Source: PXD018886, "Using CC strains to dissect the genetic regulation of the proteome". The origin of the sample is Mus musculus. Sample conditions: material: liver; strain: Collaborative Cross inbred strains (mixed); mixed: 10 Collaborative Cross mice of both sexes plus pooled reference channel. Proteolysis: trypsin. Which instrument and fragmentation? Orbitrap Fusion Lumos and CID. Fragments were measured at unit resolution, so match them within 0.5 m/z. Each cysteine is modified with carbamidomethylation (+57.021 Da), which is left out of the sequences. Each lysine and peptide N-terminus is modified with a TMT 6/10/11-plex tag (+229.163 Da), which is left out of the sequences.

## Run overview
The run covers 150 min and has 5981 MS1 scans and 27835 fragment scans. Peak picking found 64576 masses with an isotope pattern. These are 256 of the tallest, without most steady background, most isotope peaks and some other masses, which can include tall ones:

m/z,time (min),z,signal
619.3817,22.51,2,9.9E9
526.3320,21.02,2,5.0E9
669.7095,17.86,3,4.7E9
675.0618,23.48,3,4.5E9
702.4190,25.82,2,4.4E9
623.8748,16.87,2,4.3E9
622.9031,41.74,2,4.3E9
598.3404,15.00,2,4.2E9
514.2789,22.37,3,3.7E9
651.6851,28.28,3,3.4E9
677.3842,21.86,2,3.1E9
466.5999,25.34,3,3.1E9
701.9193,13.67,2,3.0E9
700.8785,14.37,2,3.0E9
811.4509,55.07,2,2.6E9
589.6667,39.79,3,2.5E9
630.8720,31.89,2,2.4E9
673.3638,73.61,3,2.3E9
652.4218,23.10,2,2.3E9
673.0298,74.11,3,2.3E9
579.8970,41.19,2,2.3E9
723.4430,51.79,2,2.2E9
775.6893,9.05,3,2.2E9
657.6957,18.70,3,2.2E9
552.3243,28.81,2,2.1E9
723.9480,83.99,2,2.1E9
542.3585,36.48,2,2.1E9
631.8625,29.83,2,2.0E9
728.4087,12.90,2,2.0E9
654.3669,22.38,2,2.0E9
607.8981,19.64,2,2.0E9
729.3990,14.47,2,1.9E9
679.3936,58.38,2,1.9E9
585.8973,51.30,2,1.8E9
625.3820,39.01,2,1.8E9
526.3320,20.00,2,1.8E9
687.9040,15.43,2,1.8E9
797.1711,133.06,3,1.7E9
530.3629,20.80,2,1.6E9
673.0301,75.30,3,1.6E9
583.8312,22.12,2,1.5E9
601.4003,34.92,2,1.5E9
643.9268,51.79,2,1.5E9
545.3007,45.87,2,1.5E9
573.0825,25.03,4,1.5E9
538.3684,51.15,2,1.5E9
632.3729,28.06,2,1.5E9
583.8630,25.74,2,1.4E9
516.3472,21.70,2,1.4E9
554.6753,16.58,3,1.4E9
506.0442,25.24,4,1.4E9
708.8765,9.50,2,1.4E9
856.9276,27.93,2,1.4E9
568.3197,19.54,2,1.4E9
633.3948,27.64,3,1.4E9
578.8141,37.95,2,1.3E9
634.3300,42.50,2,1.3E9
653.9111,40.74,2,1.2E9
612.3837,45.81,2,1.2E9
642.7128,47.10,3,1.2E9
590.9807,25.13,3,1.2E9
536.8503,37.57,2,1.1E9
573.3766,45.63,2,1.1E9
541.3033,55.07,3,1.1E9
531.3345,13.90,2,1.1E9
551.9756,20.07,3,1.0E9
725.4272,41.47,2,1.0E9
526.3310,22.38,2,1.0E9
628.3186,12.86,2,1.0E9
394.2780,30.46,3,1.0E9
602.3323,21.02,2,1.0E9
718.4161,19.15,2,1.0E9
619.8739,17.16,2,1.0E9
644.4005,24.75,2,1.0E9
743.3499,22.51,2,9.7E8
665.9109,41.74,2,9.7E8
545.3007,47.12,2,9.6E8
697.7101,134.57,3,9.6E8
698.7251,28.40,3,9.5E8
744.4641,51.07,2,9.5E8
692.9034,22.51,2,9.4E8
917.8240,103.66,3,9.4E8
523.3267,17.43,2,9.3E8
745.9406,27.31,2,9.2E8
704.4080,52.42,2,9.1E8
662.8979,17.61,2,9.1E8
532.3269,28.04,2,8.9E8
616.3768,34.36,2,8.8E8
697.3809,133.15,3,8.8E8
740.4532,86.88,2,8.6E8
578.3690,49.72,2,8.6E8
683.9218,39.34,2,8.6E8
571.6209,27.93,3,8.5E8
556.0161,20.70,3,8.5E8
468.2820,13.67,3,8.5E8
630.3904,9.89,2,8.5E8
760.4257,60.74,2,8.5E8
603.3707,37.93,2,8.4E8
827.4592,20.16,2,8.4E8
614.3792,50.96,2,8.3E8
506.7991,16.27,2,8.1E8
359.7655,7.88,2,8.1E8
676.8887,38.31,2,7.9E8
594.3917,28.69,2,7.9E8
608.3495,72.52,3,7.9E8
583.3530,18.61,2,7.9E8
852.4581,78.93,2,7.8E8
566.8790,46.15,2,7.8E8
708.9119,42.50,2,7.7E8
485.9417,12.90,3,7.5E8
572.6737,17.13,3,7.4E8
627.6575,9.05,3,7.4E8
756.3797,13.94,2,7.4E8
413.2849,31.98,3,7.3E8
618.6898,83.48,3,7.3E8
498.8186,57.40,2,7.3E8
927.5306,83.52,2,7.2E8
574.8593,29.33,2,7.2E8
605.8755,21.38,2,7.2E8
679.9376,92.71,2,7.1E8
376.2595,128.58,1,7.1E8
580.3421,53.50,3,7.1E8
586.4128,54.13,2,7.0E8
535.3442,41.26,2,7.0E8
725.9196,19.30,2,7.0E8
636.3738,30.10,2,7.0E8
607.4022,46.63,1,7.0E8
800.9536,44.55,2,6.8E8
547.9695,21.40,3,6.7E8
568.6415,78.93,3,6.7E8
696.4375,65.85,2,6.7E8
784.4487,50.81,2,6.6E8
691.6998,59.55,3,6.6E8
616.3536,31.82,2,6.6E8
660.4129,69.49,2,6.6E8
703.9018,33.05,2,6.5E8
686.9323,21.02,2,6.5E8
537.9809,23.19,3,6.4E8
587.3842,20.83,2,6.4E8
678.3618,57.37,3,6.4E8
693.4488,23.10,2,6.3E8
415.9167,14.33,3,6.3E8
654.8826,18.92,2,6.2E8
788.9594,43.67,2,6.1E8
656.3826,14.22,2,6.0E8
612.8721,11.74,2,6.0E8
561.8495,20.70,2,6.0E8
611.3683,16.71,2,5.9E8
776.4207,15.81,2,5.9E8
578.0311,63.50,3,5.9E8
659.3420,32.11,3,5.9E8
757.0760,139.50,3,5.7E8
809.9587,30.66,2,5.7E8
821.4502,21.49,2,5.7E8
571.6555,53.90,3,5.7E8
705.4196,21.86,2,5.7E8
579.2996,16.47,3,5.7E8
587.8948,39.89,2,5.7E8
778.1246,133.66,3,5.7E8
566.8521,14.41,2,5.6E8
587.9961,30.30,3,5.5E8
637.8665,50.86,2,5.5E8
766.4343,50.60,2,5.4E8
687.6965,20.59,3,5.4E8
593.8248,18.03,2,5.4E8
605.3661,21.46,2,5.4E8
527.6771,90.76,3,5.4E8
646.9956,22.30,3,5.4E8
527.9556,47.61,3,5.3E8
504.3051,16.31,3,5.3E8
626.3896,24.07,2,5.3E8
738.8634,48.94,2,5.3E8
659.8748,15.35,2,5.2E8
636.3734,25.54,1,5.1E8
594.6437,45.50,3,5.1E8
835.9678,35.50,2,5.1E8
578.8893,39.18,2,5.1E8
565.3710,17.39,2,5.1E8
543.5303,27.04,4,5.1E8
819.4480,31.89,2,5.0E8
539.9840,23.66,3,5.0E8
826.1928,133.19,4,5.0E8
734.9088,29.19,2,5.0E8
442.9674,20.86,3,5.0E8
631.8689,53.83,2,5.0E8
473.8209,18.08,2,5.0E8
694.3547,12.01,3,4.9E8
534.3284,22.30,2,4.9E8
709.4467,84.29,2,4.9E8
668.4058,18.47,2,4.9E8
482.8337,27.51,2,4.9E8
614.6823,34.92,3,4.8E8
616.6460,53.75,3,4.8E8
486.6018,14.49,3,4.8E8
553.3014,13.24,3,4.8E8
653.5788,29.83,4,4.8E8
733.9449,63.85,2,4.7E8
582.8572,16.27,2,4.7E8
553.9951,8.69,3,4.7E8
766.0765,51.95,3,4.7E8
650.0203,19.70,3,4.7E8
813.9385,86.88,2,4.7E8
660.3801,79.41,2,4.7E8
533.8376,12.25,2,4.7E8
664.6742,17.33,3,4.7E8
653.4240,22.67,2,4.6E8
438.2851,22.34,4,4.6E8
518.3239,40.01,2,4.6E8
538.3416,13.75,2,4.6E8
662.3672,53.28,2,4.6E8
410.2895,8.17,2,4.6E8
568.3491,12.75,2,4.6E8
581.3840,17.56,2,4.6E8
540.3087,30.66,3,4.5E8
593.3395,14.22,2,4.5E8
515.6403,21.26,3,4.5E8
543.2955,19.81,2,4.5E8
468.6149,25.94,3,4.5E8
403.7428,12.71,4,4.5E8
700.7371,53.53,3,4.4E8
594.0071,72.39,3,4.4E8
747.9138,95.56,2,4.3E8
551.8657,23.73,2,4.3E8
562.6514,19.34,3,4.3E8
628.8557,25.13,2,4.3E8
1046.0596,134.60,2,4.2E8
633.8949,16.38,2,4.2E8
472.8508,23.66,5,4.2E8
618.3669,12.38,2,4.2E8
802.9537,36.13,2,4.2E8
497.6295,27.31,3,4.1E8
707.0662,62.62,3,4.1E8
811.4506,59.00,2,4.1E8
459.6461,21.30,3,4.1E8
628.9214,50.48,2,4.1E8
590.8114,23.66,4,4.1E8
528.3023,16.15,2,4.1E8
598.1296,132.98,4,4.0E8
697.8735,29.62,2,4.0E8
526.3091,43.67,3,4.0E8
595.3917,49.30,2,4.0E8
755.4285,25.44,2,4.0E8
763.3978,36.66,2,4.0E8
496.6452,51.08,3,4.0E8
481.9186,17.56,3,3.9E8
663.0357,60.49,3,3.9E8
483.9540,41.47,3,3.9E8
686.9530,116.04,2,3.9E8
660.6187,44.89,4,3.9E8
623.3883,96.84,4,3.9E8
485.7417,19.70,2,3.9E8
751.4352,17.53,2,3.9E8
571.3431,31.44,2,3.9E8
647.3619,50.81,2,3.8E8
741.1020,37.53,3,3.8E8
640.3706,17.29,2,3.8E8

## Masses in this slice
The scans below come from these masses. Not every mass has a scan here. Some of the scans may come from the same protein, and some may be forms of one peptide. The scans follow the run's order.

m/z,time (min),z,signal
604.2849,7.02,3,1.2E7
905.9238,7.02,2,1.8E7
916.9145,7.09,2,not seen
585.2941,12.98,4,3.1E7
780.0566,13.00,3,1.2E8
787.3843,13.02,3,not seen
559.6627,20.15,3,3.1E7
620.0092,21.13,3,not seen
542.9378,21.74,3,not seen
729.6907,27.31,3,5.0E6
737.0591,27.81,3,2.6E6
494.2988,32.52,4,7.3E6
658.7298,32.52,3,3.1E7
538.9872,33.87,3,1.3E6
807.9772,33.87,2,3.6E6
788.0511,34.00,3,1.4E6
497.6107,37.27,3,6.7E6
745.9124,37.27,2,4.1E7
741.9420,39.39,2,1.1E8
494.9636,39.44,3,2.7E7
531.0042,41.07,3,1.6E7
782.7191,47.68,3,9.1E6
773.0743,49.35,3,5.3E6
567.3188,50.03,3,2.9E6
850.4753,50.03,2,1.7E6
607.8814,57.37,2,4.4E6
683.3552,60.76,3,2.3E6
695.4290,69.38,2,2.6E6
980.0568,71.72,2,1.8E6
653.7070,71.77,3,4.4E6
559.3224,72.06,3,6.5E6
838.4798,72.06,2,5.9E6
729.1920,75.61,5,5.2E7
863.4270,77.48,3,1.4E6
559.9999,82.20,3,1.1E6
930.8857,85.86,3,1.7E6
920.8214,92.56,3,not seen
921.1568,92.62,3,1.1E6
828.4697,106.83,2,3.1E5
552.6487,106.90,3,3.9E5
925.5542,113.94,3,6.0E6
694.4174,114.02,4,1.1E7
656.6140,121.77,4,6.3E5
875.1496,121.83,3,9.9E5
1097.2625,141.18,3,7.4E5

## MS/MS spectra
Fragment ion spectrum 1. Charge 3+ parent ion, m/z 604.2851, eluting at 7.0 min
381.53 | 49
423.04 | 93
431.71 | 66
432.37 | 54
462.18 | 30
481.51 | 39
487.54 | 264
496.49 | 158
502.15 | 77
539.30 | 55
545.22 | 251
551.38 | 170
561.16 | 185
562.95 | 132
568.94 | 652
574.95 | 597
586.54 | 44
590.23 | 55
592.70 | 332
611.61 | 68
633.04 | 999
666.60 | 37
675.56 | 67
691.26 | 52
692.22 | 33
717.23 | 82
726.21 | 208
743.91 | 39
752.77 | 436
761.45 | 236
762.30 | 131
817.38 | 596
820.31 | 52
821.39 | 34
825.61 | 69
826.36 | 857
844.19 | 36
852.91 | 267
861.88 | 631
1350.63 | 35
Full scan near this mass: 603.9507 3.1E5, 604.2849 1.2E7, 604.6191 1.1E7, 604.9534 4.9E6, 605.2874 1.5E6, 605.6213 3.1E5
Proposed sequence: TTEAETEETQTAEAA
Probability correct: 90%
Protein: Large ribosomal subunit protein uL1m (Mrpl1, Q99N96)
Peak labels: 432.37 [b2], 462.18 [y5], 487.54 [b7-H2O++], 496.49 [b7++], 561.16 [b3 or b8++], 590.23 [y6], 611.61 [b9++], 675.56 [b10++], 691.26 [y7], 717.23 [b11-H2O++ or b11-NH3++], 726.21 [b11++], 761.45 [b5 or b12++], 820.31 [y8], 821.39 [y8 13C], 826.36 [b13++], 861.88 [b14++]

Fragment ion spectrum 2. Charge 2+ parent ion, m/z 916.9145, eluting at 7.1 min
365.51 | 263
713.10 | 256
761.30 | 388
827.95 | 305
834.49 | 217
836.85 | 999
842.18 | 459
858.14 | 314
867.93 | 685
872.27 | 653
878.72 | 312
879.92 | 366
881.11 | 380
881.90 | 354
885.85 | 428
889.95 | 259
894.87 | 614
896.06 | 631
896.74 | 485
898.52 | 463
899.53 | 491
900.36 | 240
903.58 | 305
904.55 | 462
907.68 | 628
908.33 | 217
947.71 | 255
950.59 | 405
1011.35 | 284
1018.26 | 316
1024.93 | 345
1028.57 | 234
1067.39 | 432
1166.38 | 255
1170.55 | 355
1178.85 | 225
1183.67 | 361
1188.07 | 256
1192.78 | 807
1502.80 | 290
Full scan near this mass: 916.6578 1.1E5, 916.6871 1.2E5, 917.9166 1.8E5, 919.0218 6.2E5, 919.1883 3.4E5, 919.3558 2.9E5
Proposed sequence: TTEAETEETQTAEAA plus a sodium ion in place of a proton (+21.982 Da), site not determined
Probability correct: 40%
Protein: Large ribosomal subunit protein uL1m (Mrpl1, Q99N96), if the peptide is right
Peak labels: 713.10 [y7], 761.30 [b5], 834.49 [a6], 842.18 [y8], 907.68 [precursor-H2O++], 1502.80 [y14]

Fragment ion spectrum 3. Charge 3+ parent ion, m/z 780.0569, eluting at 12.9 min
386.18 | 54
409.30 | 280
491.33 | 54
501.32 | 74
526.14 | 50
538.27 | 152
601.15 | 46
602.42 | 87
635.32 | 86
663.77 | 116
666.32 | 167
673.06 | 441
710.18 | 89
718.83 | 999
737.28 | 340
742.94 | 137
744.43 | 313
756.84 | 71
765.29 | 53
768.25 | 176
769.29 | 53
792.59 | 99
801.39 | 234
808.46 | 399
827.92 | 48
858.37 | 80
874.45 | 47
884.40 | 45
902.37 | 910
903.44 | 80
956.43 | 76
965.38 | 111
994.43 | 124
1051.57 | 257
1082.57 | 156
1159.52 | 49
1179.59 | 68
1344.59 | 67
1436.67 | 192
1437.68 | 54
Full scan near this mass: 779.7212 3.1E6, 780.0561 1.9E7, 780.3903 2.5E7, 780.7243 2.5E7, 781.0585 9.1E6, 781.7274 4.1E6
Proposed sequence: TAVTAAGTPCQGWAAQEPHR
Probability correct: 99%
Protein: Plasminogen (Plg, P20918)
Peak labels: 409.30 [y3], 501.32 [b3], 538.27 [y4], 602.42 [b4], 635.32 [b11-H2O++], 663.77 [b12-H2O++], 666.32 [y5], 673.06 [b12++], 710.18 [y12-H2O++ or y12-NH3++], 718.83 [y12++], 737.28 [y6], 744.43 [b6], 756.84 [b13-H2O++], 792.59 [b14-H2O++], 801.39 [b7 or b14++], 808.46 [y7], 827.92 [b15-H2O++], 874.45 [a8], 884.40 [b8-H2O], 902.37 [b8], 903.44 [b8 13C], 956.43 [b17-H2O++], 965.38 [b17++], 994.43 [y8], 1051.57 [y9], 1082.57 [b19++], 1159.52 [b10], 1179.59 [y10], 1344.59 [b12], 1436.67 [y12], 1437.68 [y12 13C]

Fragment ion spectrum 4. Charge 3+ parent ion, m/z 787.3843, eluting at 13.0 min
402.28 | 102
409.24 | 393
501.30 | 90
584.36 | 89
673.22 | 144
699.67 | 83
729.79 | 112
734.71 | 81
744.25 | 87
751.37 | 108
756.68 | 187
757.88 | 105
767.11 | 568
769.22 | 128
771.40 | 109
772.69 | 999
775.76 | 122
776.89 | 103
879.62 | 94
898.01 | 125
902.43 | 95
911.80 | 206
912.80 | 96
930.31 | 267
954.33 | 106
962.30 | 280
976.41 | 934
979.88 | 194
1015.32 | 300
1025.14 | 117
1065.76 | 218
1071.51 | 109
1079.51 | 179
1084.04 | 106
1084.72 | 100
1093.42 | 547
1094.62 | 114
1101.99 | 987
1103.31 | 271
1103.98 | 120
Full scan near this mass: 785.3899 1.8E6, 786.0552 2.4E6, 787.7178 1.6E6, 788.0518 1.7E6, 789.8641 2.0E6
Proposed sequence: TAVTAAGTPCQGWAAQEPHR with a sodium ion in place of a proton (+21.982 Da) (unlocalised)
Probability correct: 40%
Protein: Plasminogen (Plg, P20918), if the peptide is right
Peak labels: 402.28 [b2], 409.24 [y3], 501.30 [b3], 584.36 [b4-H2O], 673.22 [b5 or b12++], 729.79 [y12++], 744.25 [b6], 902.43 [b8], 930.31 [y17++], 976.41 [b17++], 979.88 [y18++], 1015.32 [y19++], 1025.14 [b18++], 1084.72 [b19-H2O++], 1093.42 [b19++]

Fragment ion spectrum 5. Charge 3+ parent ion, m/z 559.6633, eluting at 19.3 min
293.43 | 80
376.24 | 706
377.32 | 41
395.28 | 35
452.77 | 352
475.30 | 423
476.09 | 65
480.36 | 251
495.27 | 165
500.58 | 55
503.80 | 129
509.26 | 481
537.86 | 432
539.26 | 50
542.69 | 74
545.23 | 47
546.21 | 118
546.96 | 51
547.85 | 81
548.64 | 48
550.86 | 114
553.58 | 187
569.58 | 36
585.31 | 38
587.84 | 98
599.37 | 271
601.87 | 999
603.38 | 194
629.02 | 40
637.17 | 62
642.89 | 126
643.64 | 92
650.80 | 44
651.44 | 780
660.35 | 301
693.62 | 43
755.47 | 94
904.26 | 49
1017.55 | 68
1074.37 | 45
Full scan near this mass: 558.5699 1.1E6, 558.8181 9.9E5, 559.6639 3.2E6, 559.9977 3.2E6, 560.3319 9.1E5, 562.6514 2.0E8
Proposed sequence: LFGLEDLFHK
Probability correct: 90%
Protein: Acid phosphatase type 7 (Acp7, Q8BX37)
Peak labels: 376.24 [y1], 377.32 [y1 13C], 395.28 [b5++], 452.77 [b6++], 495.27 [y2-H2O], 509.26 [y6++ or b7++], 553.58 [precursor-H2O+++], 585.31 [y8-H2O++], 651.44 [b9++], 660.35 [y3 or b4], 755.47 [y4-H2O]

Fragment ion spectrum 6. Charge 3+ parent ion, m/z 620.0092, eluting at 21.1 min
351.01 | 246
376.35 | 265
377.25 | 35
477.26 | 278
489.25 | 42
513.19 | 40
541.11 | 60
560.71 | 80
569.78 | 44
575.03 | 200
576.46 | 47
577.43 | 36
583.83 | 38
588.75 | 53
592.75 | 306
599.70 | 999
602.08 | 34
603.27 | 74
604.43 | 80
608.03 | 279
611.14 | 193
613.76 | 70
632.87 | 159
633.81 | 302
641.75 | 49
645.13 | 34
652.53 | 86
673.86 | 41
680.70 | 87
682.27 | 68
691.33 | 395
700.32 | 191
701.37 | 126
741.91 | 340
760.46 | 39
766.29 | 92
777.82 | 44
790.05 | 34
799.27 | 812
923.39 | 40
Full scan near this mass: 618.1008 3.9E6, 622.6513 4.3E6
Proposed sequence: IGQTMYGTGSGVTK
Probability correct: 99%
Protein: Interferon-induced, double-stranded RNA-activated protein kinase (Eif2ak2, Q03963)
Peak labels: 376.35 [y1], 377.25 [y1 13C], 477.26 [y2], 569.78 [b9++], 576.46 [y3], 604.43 [b10-H2O++], 632.87 [b11-H2O++], 691.33 [b12++], 741.91 [b13++], 923.39 [b6]

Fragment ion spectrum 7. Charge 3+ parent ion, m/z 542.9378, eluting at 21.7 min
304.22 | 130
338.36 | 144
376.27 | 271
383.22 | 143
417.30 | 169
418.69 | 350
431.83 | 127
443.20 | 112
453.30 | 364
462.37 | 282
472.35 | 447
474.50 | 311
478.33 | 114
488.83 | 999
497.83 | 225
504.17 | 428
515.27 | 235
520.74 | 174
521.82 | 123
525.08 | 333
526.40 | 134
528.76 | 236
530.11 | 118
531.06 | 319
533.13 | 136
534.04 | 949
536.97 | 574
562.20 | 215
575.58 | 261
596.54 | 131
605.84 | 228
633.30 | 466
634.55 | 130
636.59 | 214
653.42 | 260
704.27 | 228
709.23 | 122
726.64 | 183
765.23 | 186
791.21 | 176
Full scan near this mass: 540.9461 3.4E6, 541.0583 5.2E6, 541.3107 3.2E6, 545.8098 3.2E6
Proposed sequence: FMGAEASAESIER
Probability correct: 99%
Protein: Amino acid transporter heavy chain SLC3A1 (Slc3a1, Q91WV7)
Peak labels: 304.22 [y2], 417.30 [y3], 418.69 [b6++], 431.83 [y8++], 453.30 [b7-H2O++], 462.37 [b7++], 488.83 [b8-H2O++], 497.83 [b8++], 504.17 [y4], 536.97 [precursor-H2O+++], 562.20 [b9++], 605.84 [b10++], 633.30 [y5], 653.42 [b11-H2O++], 704.27 [y6], 765.23 [b5], 791.21 [y7]

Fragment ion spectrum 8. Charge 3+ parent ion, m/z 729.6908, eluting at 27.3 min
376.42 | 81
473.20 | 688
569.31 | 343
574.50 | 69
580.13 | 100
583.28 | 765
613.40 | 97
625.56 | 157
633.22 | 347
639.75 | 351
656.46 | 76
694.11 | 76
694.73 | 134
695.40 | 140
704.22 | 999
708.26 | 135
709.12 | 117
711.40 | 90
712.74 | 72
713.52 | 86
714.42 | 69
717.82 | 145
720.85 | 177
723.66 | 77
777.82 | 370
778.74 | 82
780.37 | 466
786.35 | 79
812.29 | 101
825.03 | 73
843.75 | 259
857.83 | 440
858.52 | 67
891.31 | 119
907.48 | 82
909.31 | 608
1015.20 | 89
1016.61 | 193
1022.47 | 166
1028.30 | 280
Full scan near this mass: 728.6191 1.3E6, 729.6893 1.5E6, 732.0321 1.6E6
Proposed sequence: YGYDGQDHLEFCPK
Probability correct: 99%
Protein: Hereditary hemochromatosis protein homolog (Hfe, P70387)
Peak labels: 473.20 [y2], 580.13 [y7++ or y12+++], 583.28 [b8++], 633.22 [y3], 639.75 [b9++], 695.40 [b10-H2O++], 704.22 [b10++], 723.66 [precursor-H2O+++], 777.82 [b11++], 780.37 [y4], 857.83 [b12++], 891.31 [y5-H2O], 909.31 [y5], 1022.47 [y6], 1028.30 [b7]

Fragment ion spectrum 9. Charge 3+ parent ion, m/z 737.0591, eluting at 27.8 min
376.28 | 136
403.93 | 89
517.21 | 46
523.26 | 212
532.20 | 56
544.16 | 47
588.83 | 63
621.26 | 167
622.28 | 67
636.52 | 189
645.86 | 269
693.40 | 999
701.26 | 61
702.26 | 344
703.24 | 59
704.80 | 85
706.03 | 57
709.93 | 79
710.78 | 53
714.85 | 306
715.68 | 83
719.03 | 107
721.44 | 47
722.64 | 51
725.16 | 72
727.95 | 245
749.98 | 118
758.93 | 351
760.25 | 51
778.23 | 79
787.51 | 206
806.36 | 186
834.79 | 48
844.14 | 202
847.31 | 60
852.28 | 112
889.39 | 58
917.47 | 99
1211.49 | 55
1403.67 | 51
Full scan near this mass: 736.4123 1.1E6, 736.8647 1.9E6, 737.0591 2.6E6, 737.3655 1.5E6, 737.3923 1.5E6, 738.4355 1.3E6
Proposed sequence: SSGAGGGGSGGSGAGGLIGLM[Oxidation]K
Probability correct: 99%
Protein: E3 ubiquitin-protein ligase CBL (Cbl, P22682)
Peak labels: 376.28 [y1], 403.93 [y5++ or b2], 517.21 [y8++], 523.26 [y2], 532.20 [b4], 544.16 [b13-H2O++], 588.83 [b14++], 636.52 [y3 or b16-H2O++], 645.86 [b16++], 693.40 [y4], 702.26 [b17++], 725.16 [y14++], 749.98 [b18-H2O++], 758.93 [b18++], 760.25 [b8], 778.23 [b19-H2O++], 787.51 [b19++], 806.36 [y5], 834.79 [b20-H2O++], 844.14 [b20++], 847.31 [b9], 917.47 [b21++], 1403.67 [b17]

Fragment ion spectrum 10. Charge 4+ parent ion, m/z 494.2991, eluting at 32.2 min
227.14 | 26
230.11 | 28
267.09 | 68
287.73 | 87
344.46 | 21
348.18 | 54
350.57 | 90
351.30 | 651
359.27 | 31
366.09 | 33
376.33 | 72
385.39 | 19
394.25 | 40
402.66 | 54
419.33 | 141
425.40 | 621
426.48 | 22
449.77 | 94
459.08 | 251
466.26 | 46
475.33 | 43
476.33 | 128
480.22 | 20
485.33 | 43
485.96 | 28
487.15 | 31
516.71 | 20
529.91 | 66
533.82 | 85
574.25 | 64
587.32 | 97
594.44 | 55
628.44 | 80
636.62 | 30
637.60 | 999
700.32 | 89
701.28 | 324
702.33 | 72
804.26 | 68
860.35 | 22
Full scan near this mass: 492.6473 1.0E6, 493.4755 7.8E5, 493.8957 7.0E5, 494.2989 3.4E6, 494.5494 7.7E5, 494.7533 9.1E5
Proposed sequence: DELLSEKPEVK
Probability correct: 99%
Protein: Nuclear factor 1 A-type (Nfia, Q02780)
Peak labels: 351.30 [y4++], 359.27 [y1-NH3], 376.33 [y1], 394.25 [b5++], 449.77 [b6-H2O++], 459.08 [b6++], 475.33 [y2], 529.91 [y5++], 587.32 [b3], 594.44 [y6++], 628.44 [b7-H2O++], 637.60 [b7++], 700.32 [b4], 701.28 [y4], 702.33 [y4 13C]

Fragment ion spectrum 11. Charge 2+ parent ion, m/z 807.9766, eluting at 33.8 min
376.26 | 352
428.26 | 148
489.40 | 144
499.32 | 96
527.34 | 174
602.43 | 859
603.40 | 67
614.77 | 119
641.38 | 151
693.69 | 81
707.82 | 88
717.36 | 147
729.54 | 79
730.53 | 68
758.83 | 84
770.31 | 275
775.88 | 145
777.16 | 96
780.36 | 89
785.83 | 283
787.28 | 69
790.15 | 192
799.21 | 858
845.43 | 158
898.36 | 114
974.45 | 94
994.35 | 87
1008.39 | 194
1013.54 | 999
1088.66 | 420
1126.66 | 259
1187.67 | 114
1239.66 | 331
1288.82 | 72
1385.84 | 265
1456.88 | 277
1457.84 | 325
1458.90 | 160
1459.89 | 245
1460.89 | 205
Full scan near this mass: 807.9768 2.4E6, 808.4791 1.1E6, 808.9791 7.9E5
Proposed sequence: PTVNEQDLLK
Probability correct: 99%
Protein: Vacuolar protein sorting-associated protein 4B (Vps4b, P46467)
Peak labels: 376.26 [y1], 428.26 [b2], 489.40 [y2], 499.32 [a3], 527.34 [b3], 602.43 [y3], 603.40 [y3 13C], 641.38 [b4], 717.36 [y4], 770.31 [b5], 799.21 [precursor-H2O++], 845.43 [y5], 898.36 [b6], 974.45 [y6], 1013.54 [b7], 1088.66 [y7], 1126.66 [b8], 1187.67 [y8], 1239.66 [b9], 1288.82 [y9]

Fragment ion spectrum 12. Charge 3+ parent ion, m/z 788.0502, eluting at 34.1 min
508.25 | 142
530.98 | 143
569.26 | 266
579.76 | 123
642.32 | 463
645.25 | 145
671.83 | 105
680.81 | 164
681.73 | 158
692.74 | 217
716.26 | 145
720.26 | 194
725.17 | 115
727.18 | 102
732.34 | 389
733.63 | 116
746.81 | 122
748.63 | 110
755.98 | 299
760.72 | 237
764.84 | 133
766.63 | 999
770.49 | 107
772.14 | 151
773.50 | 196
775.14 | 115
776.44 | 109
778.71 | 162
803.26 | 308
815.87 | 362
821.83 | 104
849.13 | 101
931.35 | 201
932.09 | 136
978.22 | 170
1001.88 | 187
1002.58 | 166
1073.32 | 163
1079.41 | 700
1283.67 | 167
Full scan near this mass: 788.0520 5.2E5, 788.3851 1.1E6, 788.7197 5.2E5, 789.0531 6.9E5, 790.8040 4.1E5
Proposed sequence: MM[Oxidation]PDEETPLAAQAYGLSHR
Probability correct: 75%
Other contenders: M[Oxidation]MPDEETPLAAQAYGLSHR, probability 25%
Protein: Peroxisomal biogenesis factor 3 (Pex3, Q9QXY9)
Peak labels, taking the likeliest candidate: 508.25 [b2], 569.26 [y5], 642.32 [y12++], 645.25 [b9++], 671.83 [b10-H2O++], 680.81 [b10++], 692.74 [y13++], 716.26 [b11++], 720.26 [b4], 732.34 [y6], 803.26 [y7], 815.87 [b13++], 821.83 [y15++], 849.13 [b5], 931.35 [y8], 978.22 [b6], 1001.88 [y18++], 1002.58 [y9], 1073.32 [y10], 1079.41 [b7], 1283.67 [y12]

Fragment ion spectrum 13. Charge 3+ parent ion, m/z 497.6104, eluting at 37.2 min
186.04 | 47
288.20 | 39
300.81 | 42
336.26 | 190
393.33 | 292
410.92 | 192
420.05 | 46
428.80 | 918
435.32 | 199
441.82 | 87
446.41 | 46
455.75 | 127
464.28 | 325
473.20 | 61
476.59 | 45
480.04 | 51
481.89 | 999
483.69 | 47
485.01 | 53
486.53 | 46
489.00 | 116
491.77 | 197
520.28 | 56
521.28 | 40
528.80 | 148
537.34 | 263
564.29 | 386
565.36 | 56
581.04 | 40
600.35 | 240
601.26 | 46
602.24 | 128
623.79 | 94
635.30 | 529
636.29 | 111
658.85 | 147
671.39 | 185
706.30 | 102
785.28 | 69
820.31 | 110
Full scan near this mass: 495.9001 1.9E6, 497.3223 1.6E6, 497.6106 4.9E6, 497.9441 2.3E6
Proposed sequence: AAEVANAAEFIR
Probability correct: 99%
Protein: ATP-binding cassette sub-family B member 10, mitochondrial (Abcb10, Q9JI39)
Peak labels: 288.20 [y2], 336.26 [b5++], 393.33 [b6++], 410.92 [y7++], 428.80 [b7++], 435.32 [y3], 446.41 [y8++], 455.75 [b8-H2O++ or b8-NH3++], 464.28 [b8++], 473.20 [a3], 491.77 [precursor-H2O+++], 528.80 [b9++], 564.29 [y4], 565.36 [y4 13C], 600.35 [b4], 601.26 [b4 13C], 602.24 [b10++], 635.30 [y5], 636.29 [y5 13C], 658.85 [b11++], 671.39 [b5], 706.30 [y6], 785.28 [b6], 820.31 [y7]

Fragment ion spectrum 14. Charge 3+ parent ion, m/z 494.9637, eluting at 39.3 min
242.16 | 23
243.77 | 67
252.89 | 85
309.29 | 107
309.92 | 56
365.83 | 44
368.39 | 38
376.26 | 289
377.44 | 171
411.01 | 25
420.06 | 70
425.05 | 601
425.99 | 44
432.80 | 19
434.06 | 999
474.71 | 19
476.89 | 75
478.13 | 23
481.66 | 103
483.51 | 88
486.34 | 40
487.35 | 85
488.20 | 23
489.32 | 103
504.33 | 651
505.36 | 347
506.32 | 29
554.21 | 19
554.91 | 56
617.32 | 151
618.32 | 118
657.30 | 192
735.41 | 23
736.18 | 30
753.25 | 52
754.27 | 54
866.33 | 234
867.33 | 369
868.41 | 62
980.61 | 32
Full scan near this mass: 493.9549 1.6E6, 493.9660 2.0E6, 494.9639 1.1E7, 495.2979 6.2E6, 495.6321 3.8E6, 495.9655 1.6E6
Proposed sequence: M[Oxidation]FQTLIQK
Probability correct: 99%
Protein: ATP synthase F(0) complex subunit j, mitochondrial (Atp5mj, P56379)
Peak labels: 252.89 [y2++], 309.29 [y3++], 365.83 [y4++], 376.26 [y1], 425.05 [b5-H2O++], 434.06 [b5++], 481.66 [b6-H2O++ or b6-NH3++], 486.34 [y2-H2O], 487.35 [y2-NH3], 488.20 [y2-NH3 13C], 489.32 [precursor-H2O+++], 504.33 [y2], 617.32 [y3], 735.41 [b4-H2O], 753.25 [b4], 866.33 [b5]

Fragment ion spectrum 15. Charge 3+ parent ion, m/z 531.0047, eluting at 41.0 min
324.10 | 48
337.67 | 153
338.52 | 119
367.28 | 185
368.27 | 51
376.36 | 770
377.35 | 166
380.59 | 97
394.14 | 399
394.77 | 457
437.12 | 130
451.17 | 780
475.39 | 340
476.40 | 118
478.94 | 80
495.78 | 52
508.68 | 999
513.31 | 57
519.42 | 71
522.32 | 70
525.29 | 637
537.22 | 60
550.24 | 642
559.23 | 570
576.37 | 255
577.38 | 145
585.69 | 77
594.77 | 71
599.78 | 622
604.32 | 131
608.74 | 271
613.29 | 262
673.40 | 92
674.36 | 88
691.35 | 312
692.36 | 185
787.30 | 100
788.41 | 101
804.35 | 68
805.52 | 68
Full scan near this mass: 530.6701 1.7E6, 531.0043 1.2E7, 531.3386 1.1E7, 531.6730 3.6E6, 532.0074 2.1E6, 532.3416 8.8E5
Proposed sequence: HPPLLLDTVK
Probability correct: 99%
Protein: Peroxisomal membrane protein 11A (Pex11a, Q9Z211)
Peak labels: 367.28 [b1], 368.27 [b1 13C], 376.36 [y1], 377.35 [y1 13C], 394.14 [b5++], 451.17 [b6++], 475.39 [y2], 476.40 [y2 13C], 508.68 [b7++], 525.29 [precursor-H2O+++], 559.23 [b8++], 576.37 [y3], 608.74 [b9++], 613.29 [y9++], 673.40 [y4-H2O], 691.35 [y4], 692.36 [y4 13C], 804.35 [y5]

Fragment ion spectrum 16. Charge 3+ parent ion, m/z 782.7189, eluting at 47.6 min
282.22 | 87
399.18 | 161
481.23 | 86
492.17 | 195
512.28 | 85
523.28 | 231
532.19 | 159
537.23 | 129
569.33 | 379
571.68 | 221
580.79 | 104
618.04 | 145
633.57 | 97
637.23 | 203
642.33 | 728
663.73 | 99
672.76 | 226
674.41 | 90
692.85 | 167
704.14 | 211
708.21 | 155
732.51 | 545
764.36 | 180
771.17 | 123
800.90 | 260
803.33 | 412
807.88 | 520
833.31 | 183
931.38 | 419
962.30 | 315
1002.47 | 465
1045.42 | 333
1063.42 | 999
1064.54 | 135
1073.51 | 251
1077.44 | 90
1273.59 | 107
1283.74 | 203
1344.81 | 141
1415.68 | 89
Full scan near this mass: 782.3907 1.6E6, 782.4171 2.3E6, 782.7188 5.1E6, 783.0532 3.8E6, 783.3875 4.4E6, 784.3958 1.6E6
Proposed sequence: MMPDEETPLAAQAYGLSHR
Probability correct: 99%
Protein: Peroxisomal biogenesis factor 3 (Pex3, Q9QXY9)
Peak labels: 399.18 [y3], 492.17 [b2], 512.28 [y4], 532.19 [b7++], 537.23 [y10++], 569.33 [y5], 580.79 [b8++ or y16-H2O+++], 637.23 [b9++], 642.33 [y12++], 663.73 [b10-H2O++], 672.76 [b10++], 692.85 [y13++], 708.21 [b11++], 732.51 [y6], 803.33 [y7], 807.88 [b13++], 833.31 [b5], 931.38 [y8], 962.30 [b6], 1002.47 [y9], 1045.42 [b7-H2O], 1063.42 [b7], 1064.54 [b7 13C], 1073.51 [y10], 1077.44 [b18-H2O++], 1273.59 [b9], 1283.74 [y12], 1415.68 [b11]

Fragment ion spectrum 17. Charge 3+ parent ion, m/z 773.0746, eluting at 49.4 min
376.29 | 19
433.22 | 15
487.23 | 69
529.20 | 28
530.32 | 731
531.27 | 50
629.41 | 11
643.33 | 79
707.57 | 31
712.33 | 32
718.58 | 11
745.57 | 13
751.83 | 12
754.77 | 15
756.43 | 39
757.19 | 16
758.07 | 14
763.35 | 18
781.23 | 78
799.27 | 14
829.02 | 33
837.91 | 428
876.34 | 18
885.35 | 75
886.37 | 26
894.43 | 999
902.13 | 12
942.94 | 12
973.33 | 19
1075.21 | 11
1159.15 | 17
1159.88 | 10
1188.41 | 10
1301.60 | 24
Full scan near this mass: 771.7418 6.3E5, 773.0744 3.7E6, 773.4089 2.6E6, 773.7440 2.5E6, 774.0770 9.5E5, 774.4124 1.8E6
Proposed sequence: EQPQSSSGESWELLPGK
Probability correct: 99%
Protein: E3 ubiquitin-protein ligase Praja-1 (Pja1, O55176)
Peak labels: 433.22 [y2], 487.23 [b2], 530.32 [y3], 531.27 [y3 13C], 643.33 [y4], 712.33 [b4], 756.43 [y5], 829.02 [b13-H2O++], 837.91 [b13++], 894.43 [b14++]

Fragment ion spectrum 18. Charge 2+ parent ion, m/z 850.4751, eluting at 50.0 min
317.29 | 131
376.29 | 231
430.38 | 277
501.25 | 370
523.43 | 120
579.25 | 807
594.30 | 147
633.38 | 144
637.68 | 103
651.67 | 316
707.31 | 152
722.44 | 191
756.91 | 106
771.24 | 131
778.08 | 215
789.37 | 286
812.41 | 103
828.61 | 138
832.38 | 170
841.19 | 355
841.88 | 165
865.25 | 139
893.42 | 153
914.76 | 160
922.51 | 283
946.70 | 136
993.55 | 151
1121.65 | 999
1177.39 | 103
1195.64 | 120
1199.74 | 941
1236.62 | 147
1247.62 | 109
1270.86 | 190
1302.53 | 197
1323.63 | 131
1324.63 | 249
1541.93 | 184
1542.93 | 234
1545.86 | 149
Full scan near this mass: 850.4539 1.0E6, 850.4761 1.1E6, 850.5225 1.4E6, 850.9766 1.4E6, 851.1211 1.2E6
Proposed sequence: FSDGAASIQAFK
Probability correct: 99%
Protein: Serine/threonine-protein kinase SIK3 (Sik3, Q6P4S6)
Peak labels: 376.29 [y1], 523.43 [y2], 579.25 [b3], 594.30 [y3], 707.31 [b5], 722.44 [y4], 841.19 [precursor-H2O++], 865.25 [b7], 922.51 [y6], 993.55 [y7], 1121.65 [y9], 1236.62 [y10], 1323.63 [y11], 1324.63 [b11]

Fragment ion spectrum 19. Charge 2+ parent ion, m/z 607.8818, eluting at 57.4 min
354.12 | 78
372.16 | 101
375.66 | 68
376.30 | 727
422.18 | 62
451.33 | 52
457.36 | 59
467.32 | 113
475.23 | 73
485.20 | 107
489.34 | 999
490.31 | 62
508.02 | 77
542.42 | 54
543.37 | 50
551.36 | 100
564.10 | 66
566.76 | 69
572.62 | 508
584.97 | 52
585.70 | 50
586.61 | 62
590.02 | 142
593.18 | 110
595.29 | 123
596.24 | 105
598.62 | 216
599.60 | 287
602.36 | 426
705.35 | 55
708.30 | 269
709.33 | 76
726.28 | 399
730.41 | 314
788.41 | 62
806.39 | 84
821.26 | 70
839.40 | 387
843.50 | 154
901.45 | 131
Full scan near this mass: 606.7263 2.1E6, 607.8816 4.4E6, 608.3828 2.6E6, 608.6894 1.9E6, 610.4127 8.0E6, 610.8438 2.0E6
Proposed sequence: no confident match

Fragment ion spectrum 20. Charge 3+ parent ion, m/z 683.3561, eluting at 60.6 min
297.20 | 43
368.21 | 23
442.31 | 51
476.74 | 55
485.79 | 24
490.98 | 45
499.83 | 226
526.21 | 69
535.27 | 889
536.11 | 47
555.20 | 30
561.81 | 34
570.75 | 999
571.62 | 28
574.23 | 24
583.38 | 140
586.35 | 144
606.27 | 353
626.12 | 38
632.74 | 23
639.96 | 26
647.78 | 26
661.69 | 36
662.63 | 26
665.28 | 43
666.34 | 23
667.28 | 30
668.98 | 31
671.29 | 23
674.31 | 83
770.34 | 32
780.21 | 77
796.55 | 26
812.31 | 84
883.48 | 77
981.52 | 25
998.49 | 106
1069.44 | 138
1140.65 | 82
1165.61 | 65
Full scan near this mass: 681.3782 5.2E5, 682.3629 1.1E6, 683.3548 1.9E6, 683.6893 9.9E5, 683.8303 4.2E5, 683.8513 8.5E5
Proposed sequence: VIPACLPSPNYM[Oxidation]VADR
Probability correct: 90%
Protein: Plasminogen (Plg, P20918)
Peak labels: 583.38 [y10++], 883.48 [b6], 981.52 [y8], 1165.61 [y10]

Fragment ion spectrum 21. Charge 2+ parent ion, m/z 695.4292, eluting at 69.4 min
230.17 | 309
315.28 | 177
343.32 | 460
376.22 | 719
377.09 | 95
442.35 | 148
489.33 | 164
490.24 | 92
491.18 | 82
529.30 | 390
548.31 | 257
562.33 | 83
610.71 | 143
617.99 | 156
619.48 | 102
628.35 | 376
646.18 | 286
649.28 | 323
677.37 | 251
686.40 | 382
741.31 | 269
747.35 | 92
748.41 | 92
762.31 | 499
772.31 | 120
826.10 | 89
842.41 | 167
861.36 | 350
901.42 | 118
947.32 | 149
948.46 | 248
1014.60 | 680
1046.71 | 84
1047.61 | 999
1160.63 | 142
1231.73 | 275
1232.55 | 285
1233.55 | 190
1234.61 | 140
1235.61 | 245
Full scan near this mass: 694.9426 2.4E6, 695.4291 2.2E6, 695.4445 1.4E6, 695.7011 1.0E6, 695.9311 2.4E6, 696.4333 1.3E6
Proposed sequence: IWVLTGDK
Probability correct: 50%
Other contenders: LWVLTGDK, probability 50%
Protein: Phospholipid-transporting ATPase IB (Atp8a2, P98200) (or a close relative)
Peak labels, taking the likeliest candidate: 315.28 [a1], 343.32 [b1], 376.22 [y1], 377.09 [y1 13C], 529.30 [b2], 548.31 [y3], 628.35 [b3], 649.28 [y4], 686.40 [precursor-H2O++], 741.31 [b4], 762.31 [y5], 842.41 [b5], 861.36 [y6], 1014.60 [b7], 1047.61 [y7]

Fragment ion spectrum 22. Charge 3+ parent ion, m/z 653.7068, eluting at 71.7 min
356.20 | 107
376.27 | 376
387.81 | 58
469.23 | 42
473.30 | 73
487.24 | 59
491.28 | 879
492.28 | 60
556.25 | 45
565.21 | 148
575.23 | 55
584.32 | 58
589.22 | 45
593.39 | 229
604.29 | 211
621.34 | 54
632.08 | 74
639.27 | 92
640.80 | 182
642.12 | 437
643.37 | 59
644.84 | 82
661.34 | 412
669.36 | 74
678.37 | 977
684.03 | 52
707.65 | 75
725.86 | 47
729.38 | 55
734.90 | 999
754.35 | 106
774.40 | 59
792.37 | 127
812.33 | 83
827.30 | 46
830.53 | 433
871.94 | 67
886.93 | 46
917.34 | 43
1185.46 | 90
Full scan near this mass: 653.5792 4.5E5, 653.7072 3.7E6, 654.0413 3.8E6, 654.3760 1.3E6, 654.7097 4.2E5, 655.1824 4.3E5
Proposed sequence: ELGISTPEELGLDK
Probability correct: 99%
Protein: Cytochrome c oxidase subunit 5A, mitochondrial (Cox5a, P12787)
Peak labels: 376.27 [y1], 387.81 [y5++], 473.30 [y2-H2O], 491.28 [y2], 492.28 [y2 13C], 556.25 [y8-H2O++], 565.21 [y8++], 584.32 [b9-H2O++], 593.39 [b9++], 604.29 [y3], 640.80 [b10-H2O++], 642.12 [b4], 661.34 [y4], 669.36 [b11-H2O++], 678.37 [b11++], 725.86 [b12-H2O++], 729.38 [b5], 734.90 [b12++], 774.40 [y5], 812.33 [b6-H2O], 830.53 [b6], 1185.46 [b9]

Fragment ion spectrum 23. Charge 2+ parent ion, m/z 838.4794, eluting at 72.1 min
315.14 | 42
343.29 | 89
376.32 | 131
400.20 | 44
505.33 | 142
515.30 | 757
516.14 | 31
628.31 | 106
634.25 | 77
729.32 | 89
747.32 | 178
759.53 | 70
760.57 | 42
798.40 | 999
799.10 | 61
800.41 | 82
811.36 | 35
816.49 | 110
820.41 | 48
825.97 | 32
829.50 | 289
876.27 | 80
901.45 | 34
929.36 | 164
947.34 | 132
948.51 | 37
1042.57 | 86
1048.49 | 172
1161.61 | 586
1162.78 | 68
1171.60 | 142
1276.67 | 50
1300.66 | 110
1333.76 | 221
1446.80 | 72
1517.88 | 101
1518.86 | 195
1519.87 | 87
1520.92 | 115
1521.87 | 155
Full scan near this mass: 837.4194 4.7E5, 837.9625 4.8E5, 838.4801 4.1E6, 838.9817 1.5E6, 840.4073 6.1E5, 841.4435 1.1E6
Proposed sequence: LGDITAELEEK
Probability correct: 99%
Protein: Signal-transducing adaptor protein 2 (Stap2, Q8R0L1)
Peak labels: 315.14 [a1], 343.29 [b1], 376.32 [y1], 400.20 [b2], 505.33 [y2], 515.30 [b3], 516.14 [b3 13C], 628.31 [b4], 634.25 [y3], 729.32 [b5], 747.32 [y4], 800.41 [b6], 829.50 [precursor-H2O++], 876.27 [y5], 901.45 [a7], 929.36 [b7], 947.34 [y6], 948.51 [y6 13C], 1042.57 [b8], 1048.49 [y7], 1161.61 [y8], 1162.78 [y8 13C], 1171.60 [b9], 1276.67 [y9], 1300.66 [b10], 1333.76 [y10]

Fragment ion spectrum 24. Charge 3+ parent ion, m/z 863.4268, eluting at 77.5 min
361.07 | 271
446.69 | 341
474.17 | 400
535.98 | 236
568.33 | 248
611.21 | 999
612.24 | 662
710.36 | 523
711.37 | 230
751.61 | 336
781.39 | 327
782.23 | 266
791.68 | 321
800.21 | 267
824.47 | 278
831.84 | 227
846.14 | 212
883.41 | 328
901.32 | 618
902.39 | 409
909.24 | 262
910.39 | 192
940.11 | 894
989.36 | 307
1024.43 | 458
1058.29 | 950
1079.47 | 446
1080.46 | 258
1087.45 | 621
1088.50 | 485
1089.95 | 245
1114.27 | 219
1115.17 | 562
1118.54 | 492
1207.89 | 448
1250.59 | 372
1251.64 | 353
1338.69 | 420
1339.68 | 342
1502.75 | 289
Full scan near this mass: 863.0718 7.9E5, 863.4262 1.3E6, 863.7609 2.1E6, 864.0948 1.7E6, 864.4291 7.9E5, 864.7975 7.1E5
Proposed sequence: VGNWNTWYGEQDQAVHLWR
Probability correct: 99%
Protein: Protein NipSnap homolog 1 (Nipsnap1, O55125)
Peak labels: 361.07 [y2], 474.17 [y3], 611.21 [y4], 710.36 [y5], 711.37 [y5 13C], 751.61 [y12++], 781.39 [y6], 800.21 [b5], 831.84 [b12-H2O++ or b12-NH3++], 883.41 [b6-H2O], 901.32 [b6], 902.39 [b6 13C], 909.24 [y7], 910.39 [y7 13C], 940.11 [b14++], 989.36 [b15++], 1024.43 [y8], 1058.29 [b16++], 1087.45 [b7], 1088.50 [b7 13C], 1114.27 [b17++], 1207.89 [b18++], 1250.59 [b8], 1251.64 [b8 13C], 1338.69 [y11], 1339.68 [y11 13C]

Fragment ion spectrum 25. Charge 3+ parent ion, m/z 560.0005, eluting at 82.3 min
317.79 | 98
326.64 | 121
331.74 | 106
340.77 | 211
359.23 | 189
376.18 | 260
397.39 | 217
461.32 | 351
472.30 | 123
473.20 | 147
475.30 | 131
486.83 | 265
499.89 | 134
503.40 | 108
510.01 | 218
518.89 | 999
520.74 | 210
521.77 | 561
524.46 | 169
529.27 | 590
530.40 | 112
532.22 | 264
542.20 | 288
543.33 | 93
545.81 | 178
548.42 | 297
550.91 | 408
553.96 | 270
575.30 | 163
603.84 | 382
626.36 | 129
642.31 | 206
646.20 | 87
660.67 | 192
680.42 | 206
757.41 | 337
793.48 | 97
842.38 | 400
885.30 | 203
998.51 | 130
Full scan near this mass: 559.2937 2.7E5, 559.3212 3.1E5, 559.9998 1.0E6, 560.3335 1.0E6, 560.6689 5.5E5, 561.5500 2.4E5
Proposed sequence: VHTILQDLGLSPR
Probability correct: 99%
Protein: Hexokinase-3 (Hk3, Q3TRM8)
Peak labels: 340.77 [b4++], 359.23 [y3], 397.39 [b5++], 461.32 [b6++], 472.30 [y4], 499.89 [y9++], 510.01 [b7-H2O++], 518.89 [b7++], 529.27 [y5], 530.40 [y5 13C], 553.96 [precursor-H2O+++], 575.30 [b8++], 603.84 [b9++], 642.31 [y6], 660.67 [b10++], 680.42 [b4], 757.41 [y7], 793.48 [b5], 998.51 [y9]

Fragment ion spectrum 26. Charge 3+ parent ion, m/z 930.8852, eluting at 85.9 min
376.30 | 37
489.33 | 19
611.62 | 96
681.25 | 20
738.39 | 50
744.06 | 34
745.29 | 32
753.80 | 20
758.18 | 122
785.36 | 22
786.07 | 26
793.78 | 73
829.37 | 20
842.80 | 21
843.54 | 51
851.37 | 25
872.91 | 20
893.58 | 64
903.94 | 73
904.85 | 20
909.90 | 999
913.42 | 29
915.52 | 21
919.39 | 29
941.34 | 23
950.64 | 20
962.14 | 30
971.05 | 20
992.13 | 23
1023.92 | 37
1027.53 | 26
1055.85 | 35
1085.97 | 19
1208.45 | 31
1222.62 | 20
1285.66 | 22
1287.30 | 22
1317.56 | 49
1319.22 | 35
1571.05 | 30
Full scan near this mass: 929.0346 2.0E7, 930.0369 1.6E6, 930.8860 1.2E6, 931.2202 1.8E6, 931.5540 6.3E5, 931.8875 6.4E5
Proposed sequence: DVLGYSKPPVAVTLM[Oxidation]QQLK
Probability correct: 99%
Protein: D-2-hydroxyglutarate dehydrogenase, mitochondrial (D2hgdh, Q8CIM3)
Peak labels: 376.30 [y1], 489.33 [y2], 611.62 [b7++], 758.18 [b10++], 793.78 [b11++], 893.58 [b13++], 1023.92 [b15++], 1208.45 [b18++]

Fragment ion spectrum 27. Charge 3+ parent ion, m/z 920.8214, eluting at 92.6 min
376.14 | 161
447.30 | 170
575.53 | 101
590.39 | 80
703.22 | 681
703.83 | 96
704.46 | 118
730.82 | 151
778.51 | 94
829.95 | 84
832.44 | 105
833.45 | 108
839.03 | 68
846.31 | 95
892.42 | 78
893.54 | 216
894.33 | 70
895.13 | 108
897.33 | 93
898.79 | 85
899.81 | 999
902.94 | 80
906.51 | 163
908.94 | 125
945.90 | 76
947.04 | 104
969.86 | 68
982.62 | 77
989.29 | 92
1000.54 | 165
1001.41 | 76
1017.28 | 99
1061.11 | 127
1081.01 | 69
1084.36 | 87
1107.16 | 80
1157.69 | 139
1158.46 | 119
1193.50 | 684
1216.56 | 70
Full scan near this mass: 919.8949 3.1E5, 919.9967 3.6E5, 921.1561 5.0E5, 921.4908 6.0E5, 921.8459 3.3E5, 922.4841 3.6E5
Proposed sequence: TCVIPSISENELQDLEQQAK
Probability correct: 90%
Protein: Bifunctional 3'-5' exonuclease/ATP-dependent helicase WRN (Wrn, O09053)
Peak labels: 376.14 [y1], 447.30 [y2], 575.53 [y3], 590.39 [b3], 703.22 [y4 or b4], 730.82 [b11++], 832.44 [y5], 899.81 [b14-H2O++], 908.94 [b14++], 982.62 [b7-H2O], 1000.54 [b7], 1001.41 [b7 13C], 1157.69 [b18++], 1193.50 [b19++], 1216.56 [b9]

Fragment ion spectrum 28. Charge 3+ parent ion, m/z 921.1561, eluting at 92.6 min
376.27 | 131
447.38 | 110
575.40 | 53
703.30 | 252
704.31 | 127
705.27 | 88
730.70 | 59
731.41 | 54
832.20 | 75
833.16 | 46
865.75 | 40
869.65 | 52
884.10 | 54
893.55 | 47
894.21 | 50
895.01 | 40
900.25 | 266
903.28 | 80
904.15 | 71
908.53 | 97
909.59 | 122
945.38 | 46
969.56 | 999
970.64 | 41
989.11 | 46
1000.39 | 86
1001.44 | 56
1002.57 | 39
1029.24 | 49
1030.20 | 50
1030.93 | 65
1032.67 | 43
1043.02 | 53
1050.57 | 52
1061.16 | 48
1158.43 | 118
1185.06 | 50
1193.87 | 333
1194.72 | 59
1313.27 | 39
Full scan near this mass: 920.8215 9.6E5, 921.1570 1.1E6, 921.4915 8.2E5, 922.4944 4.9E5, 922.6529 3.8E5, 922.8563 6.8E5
Proposed sequence: TCVIPSISENELQDLEQQAK with an M+1 precursor
Probability correct: 85%
Protein: Bifunctional 3'-5' exonuclease/ATP-dependent helicase WRN (Wrn, O09053)
Peak labels: 376.27 [y1], 447.38 [y2], 575.40 [y3], 703.30 [y4 or b4], 832.20 [y5], 833.16 [y5 13C], 908.53 [b14++], 945.38 [y6], 1000.39 [b7], 1001.44 [b7 13C]

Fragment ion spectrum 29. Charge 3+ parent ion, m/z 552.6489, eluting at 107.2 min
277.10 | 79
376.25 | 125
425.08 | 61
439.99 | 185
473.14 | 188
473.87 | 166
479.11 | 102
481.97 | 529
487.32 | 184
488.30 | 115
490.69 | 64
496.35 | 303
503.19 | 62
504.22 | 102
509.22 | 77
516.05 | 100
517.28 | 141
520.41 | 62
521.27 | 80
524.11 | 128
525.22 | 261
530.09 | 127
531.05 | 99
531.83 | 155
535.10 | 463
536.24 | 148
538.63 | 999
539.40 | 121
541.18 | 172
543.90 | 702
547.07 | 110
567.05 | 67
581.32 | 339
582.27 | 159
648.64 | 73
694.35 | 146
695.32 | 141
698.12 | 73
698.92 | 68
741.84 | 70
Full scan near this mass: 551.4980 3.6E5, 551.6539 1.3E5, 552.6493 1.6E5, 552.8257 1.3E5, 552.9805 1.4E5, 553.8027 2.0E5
Proposed sequence: SSAFLNLIGYVSR
Probability correct: 85%
Protein: Biliverdin reductase A (Blvra, Q9CY64)
Peak labels: 376.25 [a2], 481.97 [b7++], 524.11 [y4], 538.63 [b8++], 567.05 [b9++], 581.32 [y5], 582.27 [y5 13C], 648.64 [b10++], 694.35 [y6], 698.12 [b11++]

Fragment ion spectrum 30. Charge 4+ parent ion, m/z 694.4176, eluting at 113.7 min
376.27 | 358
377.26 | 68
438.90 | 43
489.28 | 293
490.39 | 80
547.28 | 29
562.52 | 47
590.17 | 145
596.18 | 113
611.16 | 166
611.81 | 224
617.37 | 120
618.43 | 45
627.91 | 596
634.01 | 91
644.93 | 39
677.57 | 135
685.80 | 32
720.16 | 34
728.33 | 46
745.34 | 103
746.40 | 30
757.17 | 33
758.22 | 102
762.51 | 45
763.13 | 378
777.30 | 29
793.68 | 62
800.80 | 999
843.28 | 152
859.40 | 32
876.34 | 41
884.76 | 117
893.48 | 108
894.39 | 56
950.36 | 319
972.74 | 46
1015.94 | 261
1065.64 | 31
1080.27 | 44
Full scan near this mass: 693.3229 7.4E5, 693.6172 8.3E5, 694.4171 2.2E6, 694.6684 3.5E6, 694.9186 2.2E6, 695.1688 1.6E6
Against scan 26, this peptide measures about 15.99 Da lighter. Shared peaks include that scan's b7++, b10++, b11++, b13++, y1 and y2. Shifted by that mass, divided by the ion's charge: scan 26's b15++ to 1015.94.
Proposed sequence: DVLGYSKPPVAVTLMQQLK
Probability correct: 99%
Protein: D-2-hydroxyglutarate dehydrogenase, mitochondrial (D2hgdh, Q8CIM3)
Peak labels: 376.27 [y1], 377.26 [y1 13C], 438.90 [y5++], 489.28 [y2], 490.39 [y2 13C], 596.18 [b4-H2O], 611.81 [b7++], 617.37 [y3], 618.43 [y3 13C], 728.33 [y4-NH3], 745.34 [y4], 746.40 [y4 13C], 758.22 [b10++], 793.68 [b11++], 843.28 [b12++], 859.40 [y5-NH3], 876.34 [y5], 884.76 [b13-H2O++], 893.48 [b13++], 950.36 [b14++], 1015.94 [b15++]

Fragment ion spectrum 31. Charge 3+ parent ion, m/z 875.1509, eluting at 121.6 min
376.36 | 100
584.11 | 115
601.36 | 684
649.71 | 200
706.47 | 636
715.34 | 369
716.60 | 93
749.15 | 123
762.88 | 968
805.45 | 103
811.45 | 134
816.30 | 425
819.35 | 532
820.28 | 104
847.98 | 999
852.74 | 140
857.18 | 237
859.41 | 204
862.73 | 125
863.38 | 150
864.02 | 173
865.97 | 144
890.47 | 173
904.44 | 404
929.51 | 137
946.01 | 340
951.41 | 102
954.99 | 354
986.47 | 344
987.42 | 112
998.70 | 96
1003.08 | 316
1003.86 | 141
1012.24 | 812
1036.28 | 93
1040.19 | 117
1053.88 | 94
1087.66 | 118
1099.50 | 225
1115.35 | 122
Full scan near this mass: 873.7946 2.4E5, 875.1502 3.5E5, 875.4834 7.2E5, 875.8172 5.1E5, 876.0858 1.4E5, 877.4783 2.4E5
Proposed sequence: DEGWLAEHMLILGITNPAGK
Probability correct: 99%
Protein: Phosphoenolpyruvate carboxykinase [GTP], mitochondrial (Pck2, Q8BH04)
Peak labels: 584.11 [b8++], 601.36 [y4], 649.71 [b9++], 706.47 [b10++], 715.34 [y5], 762.88 [b11++], 816.30 [y6], 819.35 [b12++], 847.98 [b13++], 904.44 [b14++], 929.51 [y7], 946.01 [b15-H2O++], 954.99 [b15++], 986.47 [y8], 987.42 [y8 13C], 1003.08 [b16-H2O++], 1012.24 [b16++], 1099.50 [y9]

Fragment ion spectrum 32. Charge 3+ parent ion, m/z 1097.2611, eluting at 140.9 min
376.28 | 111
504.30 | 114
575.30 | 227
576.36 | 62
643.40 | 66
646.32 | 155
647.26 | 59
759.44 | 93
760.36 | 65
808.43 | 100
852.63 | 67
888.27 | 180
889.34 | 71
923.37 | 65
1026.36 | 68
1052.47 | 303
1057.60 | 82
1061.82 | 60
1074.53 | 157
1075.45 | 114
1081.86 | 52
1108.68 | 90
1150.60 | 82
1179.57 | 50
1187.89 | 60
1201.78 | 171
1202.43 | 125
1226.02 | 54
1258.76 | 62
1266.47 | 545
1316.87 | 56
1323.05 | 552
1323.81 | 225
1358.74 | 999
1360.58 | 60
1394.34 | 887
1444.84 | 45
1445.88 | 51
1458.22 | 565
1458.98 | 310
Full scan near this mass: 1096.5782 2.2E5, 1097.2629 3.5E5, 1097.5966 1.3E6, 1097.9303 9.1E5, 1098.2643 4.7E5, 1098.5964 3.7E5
Proposed sequence: HVLVEYPM[Oxidation]ALSFAAAQELWELAAQK
Probability correct: 99%
Protein: Biliverdin reductase A (Blvra, Q9CY64)
Peak labels: 376.28 [y1], 504.30 [y2], 575.30 [y3], 576.36 [y3 13C], 643.40 [b9++], 646.32 [y4], 647.26 [y4 13C], 759.44 [y5], 808.43 [b12-H2O++ or b12-NH3++], 852.63 [b13++], 888.27 [b14++], 923.37 [b15++], 1052.47 [b17++], 1057.60 [y7-NH3], 1074.53 [y7], 1075.45 [y7 13C], 1108.68 [b18++], 1201.78 [b19++], 1266.47 [b20++], 1316.87 [y9], 1323.05 [b21++], 1444.84 [y10], 1445.88 [y10 13C], 1458.22 [b24++]

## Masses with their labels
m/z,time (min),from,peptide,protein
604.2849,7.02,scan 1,TTEAETEETQTAEAA,Mrpl1
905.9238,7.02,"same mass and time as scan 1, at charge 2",TTEAETEETQTAEAA,Mrpl1
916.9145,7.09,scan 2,"TTEAETEETQTAEAA plus a sodium ion in place of a proton (+21.982 Da), site not determined (only a guess)","Mrpl1, if the peptide is right"
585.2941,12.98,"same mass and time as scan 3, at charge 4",TAVTAAGTPCQGWAAQEPHR,Plg
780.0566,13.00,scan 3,TAVTAAGTPCQGWAAQEPHR,Plg
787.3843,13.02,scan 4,"TAVTAAGTPCQGWAAQEPHR plus a sodium ion in place of a proton (+21.982 Da), site not determined (only a guess)","Plg, if the peptide is right"
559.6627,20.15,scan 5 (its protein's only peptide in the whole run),LFGLEDLFHK,Acp7 (rests on one peptide)
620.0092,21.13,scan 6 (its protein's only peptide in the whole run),IGQTMYGTGSGVTK,Eif2ak2 (rests on one peptide)
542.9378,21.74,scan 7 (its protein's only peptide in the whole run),FMGAEASAESIER,Slc3a1 (rests on one peptide)
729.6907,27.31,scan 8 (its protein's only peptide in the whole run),YGYDGQDHLEFCPK,Hfe (rests on one peptide)
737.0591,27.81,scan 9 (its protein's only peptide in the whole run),SSGAGGGGSGGSGAGGLIGLM[Oxidation]K,Cbl (rests on one peptide)
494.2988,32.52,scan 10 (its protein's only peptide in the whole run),DELLSEKPEVK,Nfia (rests on one peptide)
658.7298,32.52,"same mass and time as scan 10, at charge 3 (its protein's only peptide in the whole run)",DELLSEKPEVK,Nfia (rests on one peptide)
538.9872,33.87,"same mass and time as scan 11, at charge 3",PTVNEQDLLK,Vps4b
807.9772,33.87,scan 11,PTVNEQDLLK,Vps4b
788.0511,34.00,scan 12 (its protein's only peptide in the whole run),MM[Oxidation]PDEETPLAAQAYGLSHR (site uncertain),Pex3 (rests on one peptide)
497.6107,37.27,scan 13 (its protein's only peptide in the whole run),AAEVANAAEFIR,Abcb10 (rests on one peptide)
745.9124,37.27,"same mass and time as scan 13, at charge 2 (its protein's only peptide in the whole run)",AAEVANAAEFIR,Abcb10 (rests on one peptide)
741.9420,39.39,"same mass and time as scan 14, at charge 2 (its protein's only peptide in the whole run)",M[Oxidation]FQTLIQK,Atp5mj (rests on one peptide)
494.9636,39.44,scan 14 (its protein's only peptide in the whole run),M[Oxidation]FQTLIQK,Atp5mj (rests on one peptide)
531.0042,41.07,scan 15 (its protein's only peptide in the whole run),HPPLLLDTVK,Pex11a (rests on one peptide)
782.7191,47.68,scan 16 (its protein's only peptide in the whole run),MMPDEETPLAAQAYGLSHR,Pex3 (rests on one peptide)
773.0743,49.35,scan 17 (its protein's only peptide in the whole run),EQPQSSSGESWELLPGK,Pja1 (rests on one peptide)
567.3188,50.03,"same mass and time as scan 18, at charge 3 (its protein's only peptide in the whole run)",FSDGAASIQAFK,Sik3 (rests on one peptide)
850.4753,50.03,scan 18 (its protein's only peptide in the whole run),FSDGAASIQAFK,Sik3 (rests on one peptide)
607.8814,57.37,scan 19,unknown,-
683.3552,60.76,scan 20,VIPACLPSPNYM[Oxidation]VADR,Plg
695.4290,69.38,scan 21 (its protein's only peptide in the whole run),IWVLTGDK (I or L uncertain),Atp8a2 (or a close relative) (rests on one peptide)
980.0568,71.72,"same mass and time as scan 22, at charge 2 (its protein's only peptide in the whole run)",ELGISTPEELGLDK,Cox5a (rests on one peptide)
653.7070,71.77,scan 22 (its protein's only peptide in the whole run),ELGISTPEELGLDK,Cox5a (rests on one peptide)
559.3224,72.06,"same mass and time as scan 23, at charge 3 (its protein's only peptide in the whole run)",LGDITAELEEK,Stap2 (rests on one peptide)
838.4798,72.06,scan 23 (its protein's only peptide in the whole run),LGDITAELEEK,Stap2 (rests on one peptide)
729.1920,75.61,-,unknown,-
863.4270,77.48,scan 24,VGNWNTWYGEQDQAVHLWR,Nipsnap1
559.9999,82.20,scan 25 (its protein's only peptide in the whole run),VHTILQDLGLSPR,Hk3 (rests on one peptide)
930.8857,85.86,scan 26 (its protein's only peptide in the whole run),DVLGYSKPPVAVTLM[Oxidation]QQLK,D2hgdh (rests on one peptide)
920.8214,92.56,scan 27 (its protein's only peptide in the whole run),TCVIPSISENELQDLEQQAK,Wrn (rests on one peptide)
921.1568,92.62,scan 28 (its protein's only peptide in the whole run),TCVIPSISENELQDLEQQAK with an M+1 precursor,Wrn (rests on one peptide)
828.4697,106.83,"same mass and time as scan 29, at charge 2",SSAFLNLIGYVSR,Blvra
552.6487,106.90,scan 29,SSAFLNLIGYVSR,Blvra
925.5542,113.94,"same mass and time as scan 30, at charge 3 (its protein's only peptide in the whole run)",DVLGYSKPPVAVTLMQQLK,D2hgdh (rests on one peptide)
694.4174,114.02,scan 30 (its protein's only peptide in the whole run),DVLGYSKPPVAVTLMQQLK,D2hgdh (rests on one peptide)
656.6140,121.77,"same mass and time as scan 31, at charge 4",DEGWLAEHMLILGITNPAGK,Pck2
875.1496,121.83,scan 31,DEGWLAEHMLILGITNPAGK,Pck2
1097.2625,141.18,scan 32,HVLVEYPM[Oxidation]ALSFAAAQELWELAAQK,Blvra

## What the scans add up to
- Scans 3 and 20: 2 peptides of Plasminogen (Plg, P20918). These scans cover residues 493-512 and 683-698 of its 812 residues. Scan 4 may belong here too.
- Scans 29 and 32: 2 peptides of Biliverdin reductase A (Blvra, Q9CY64). These scans cover residues 32-44 and 92-116 of its 295 residues.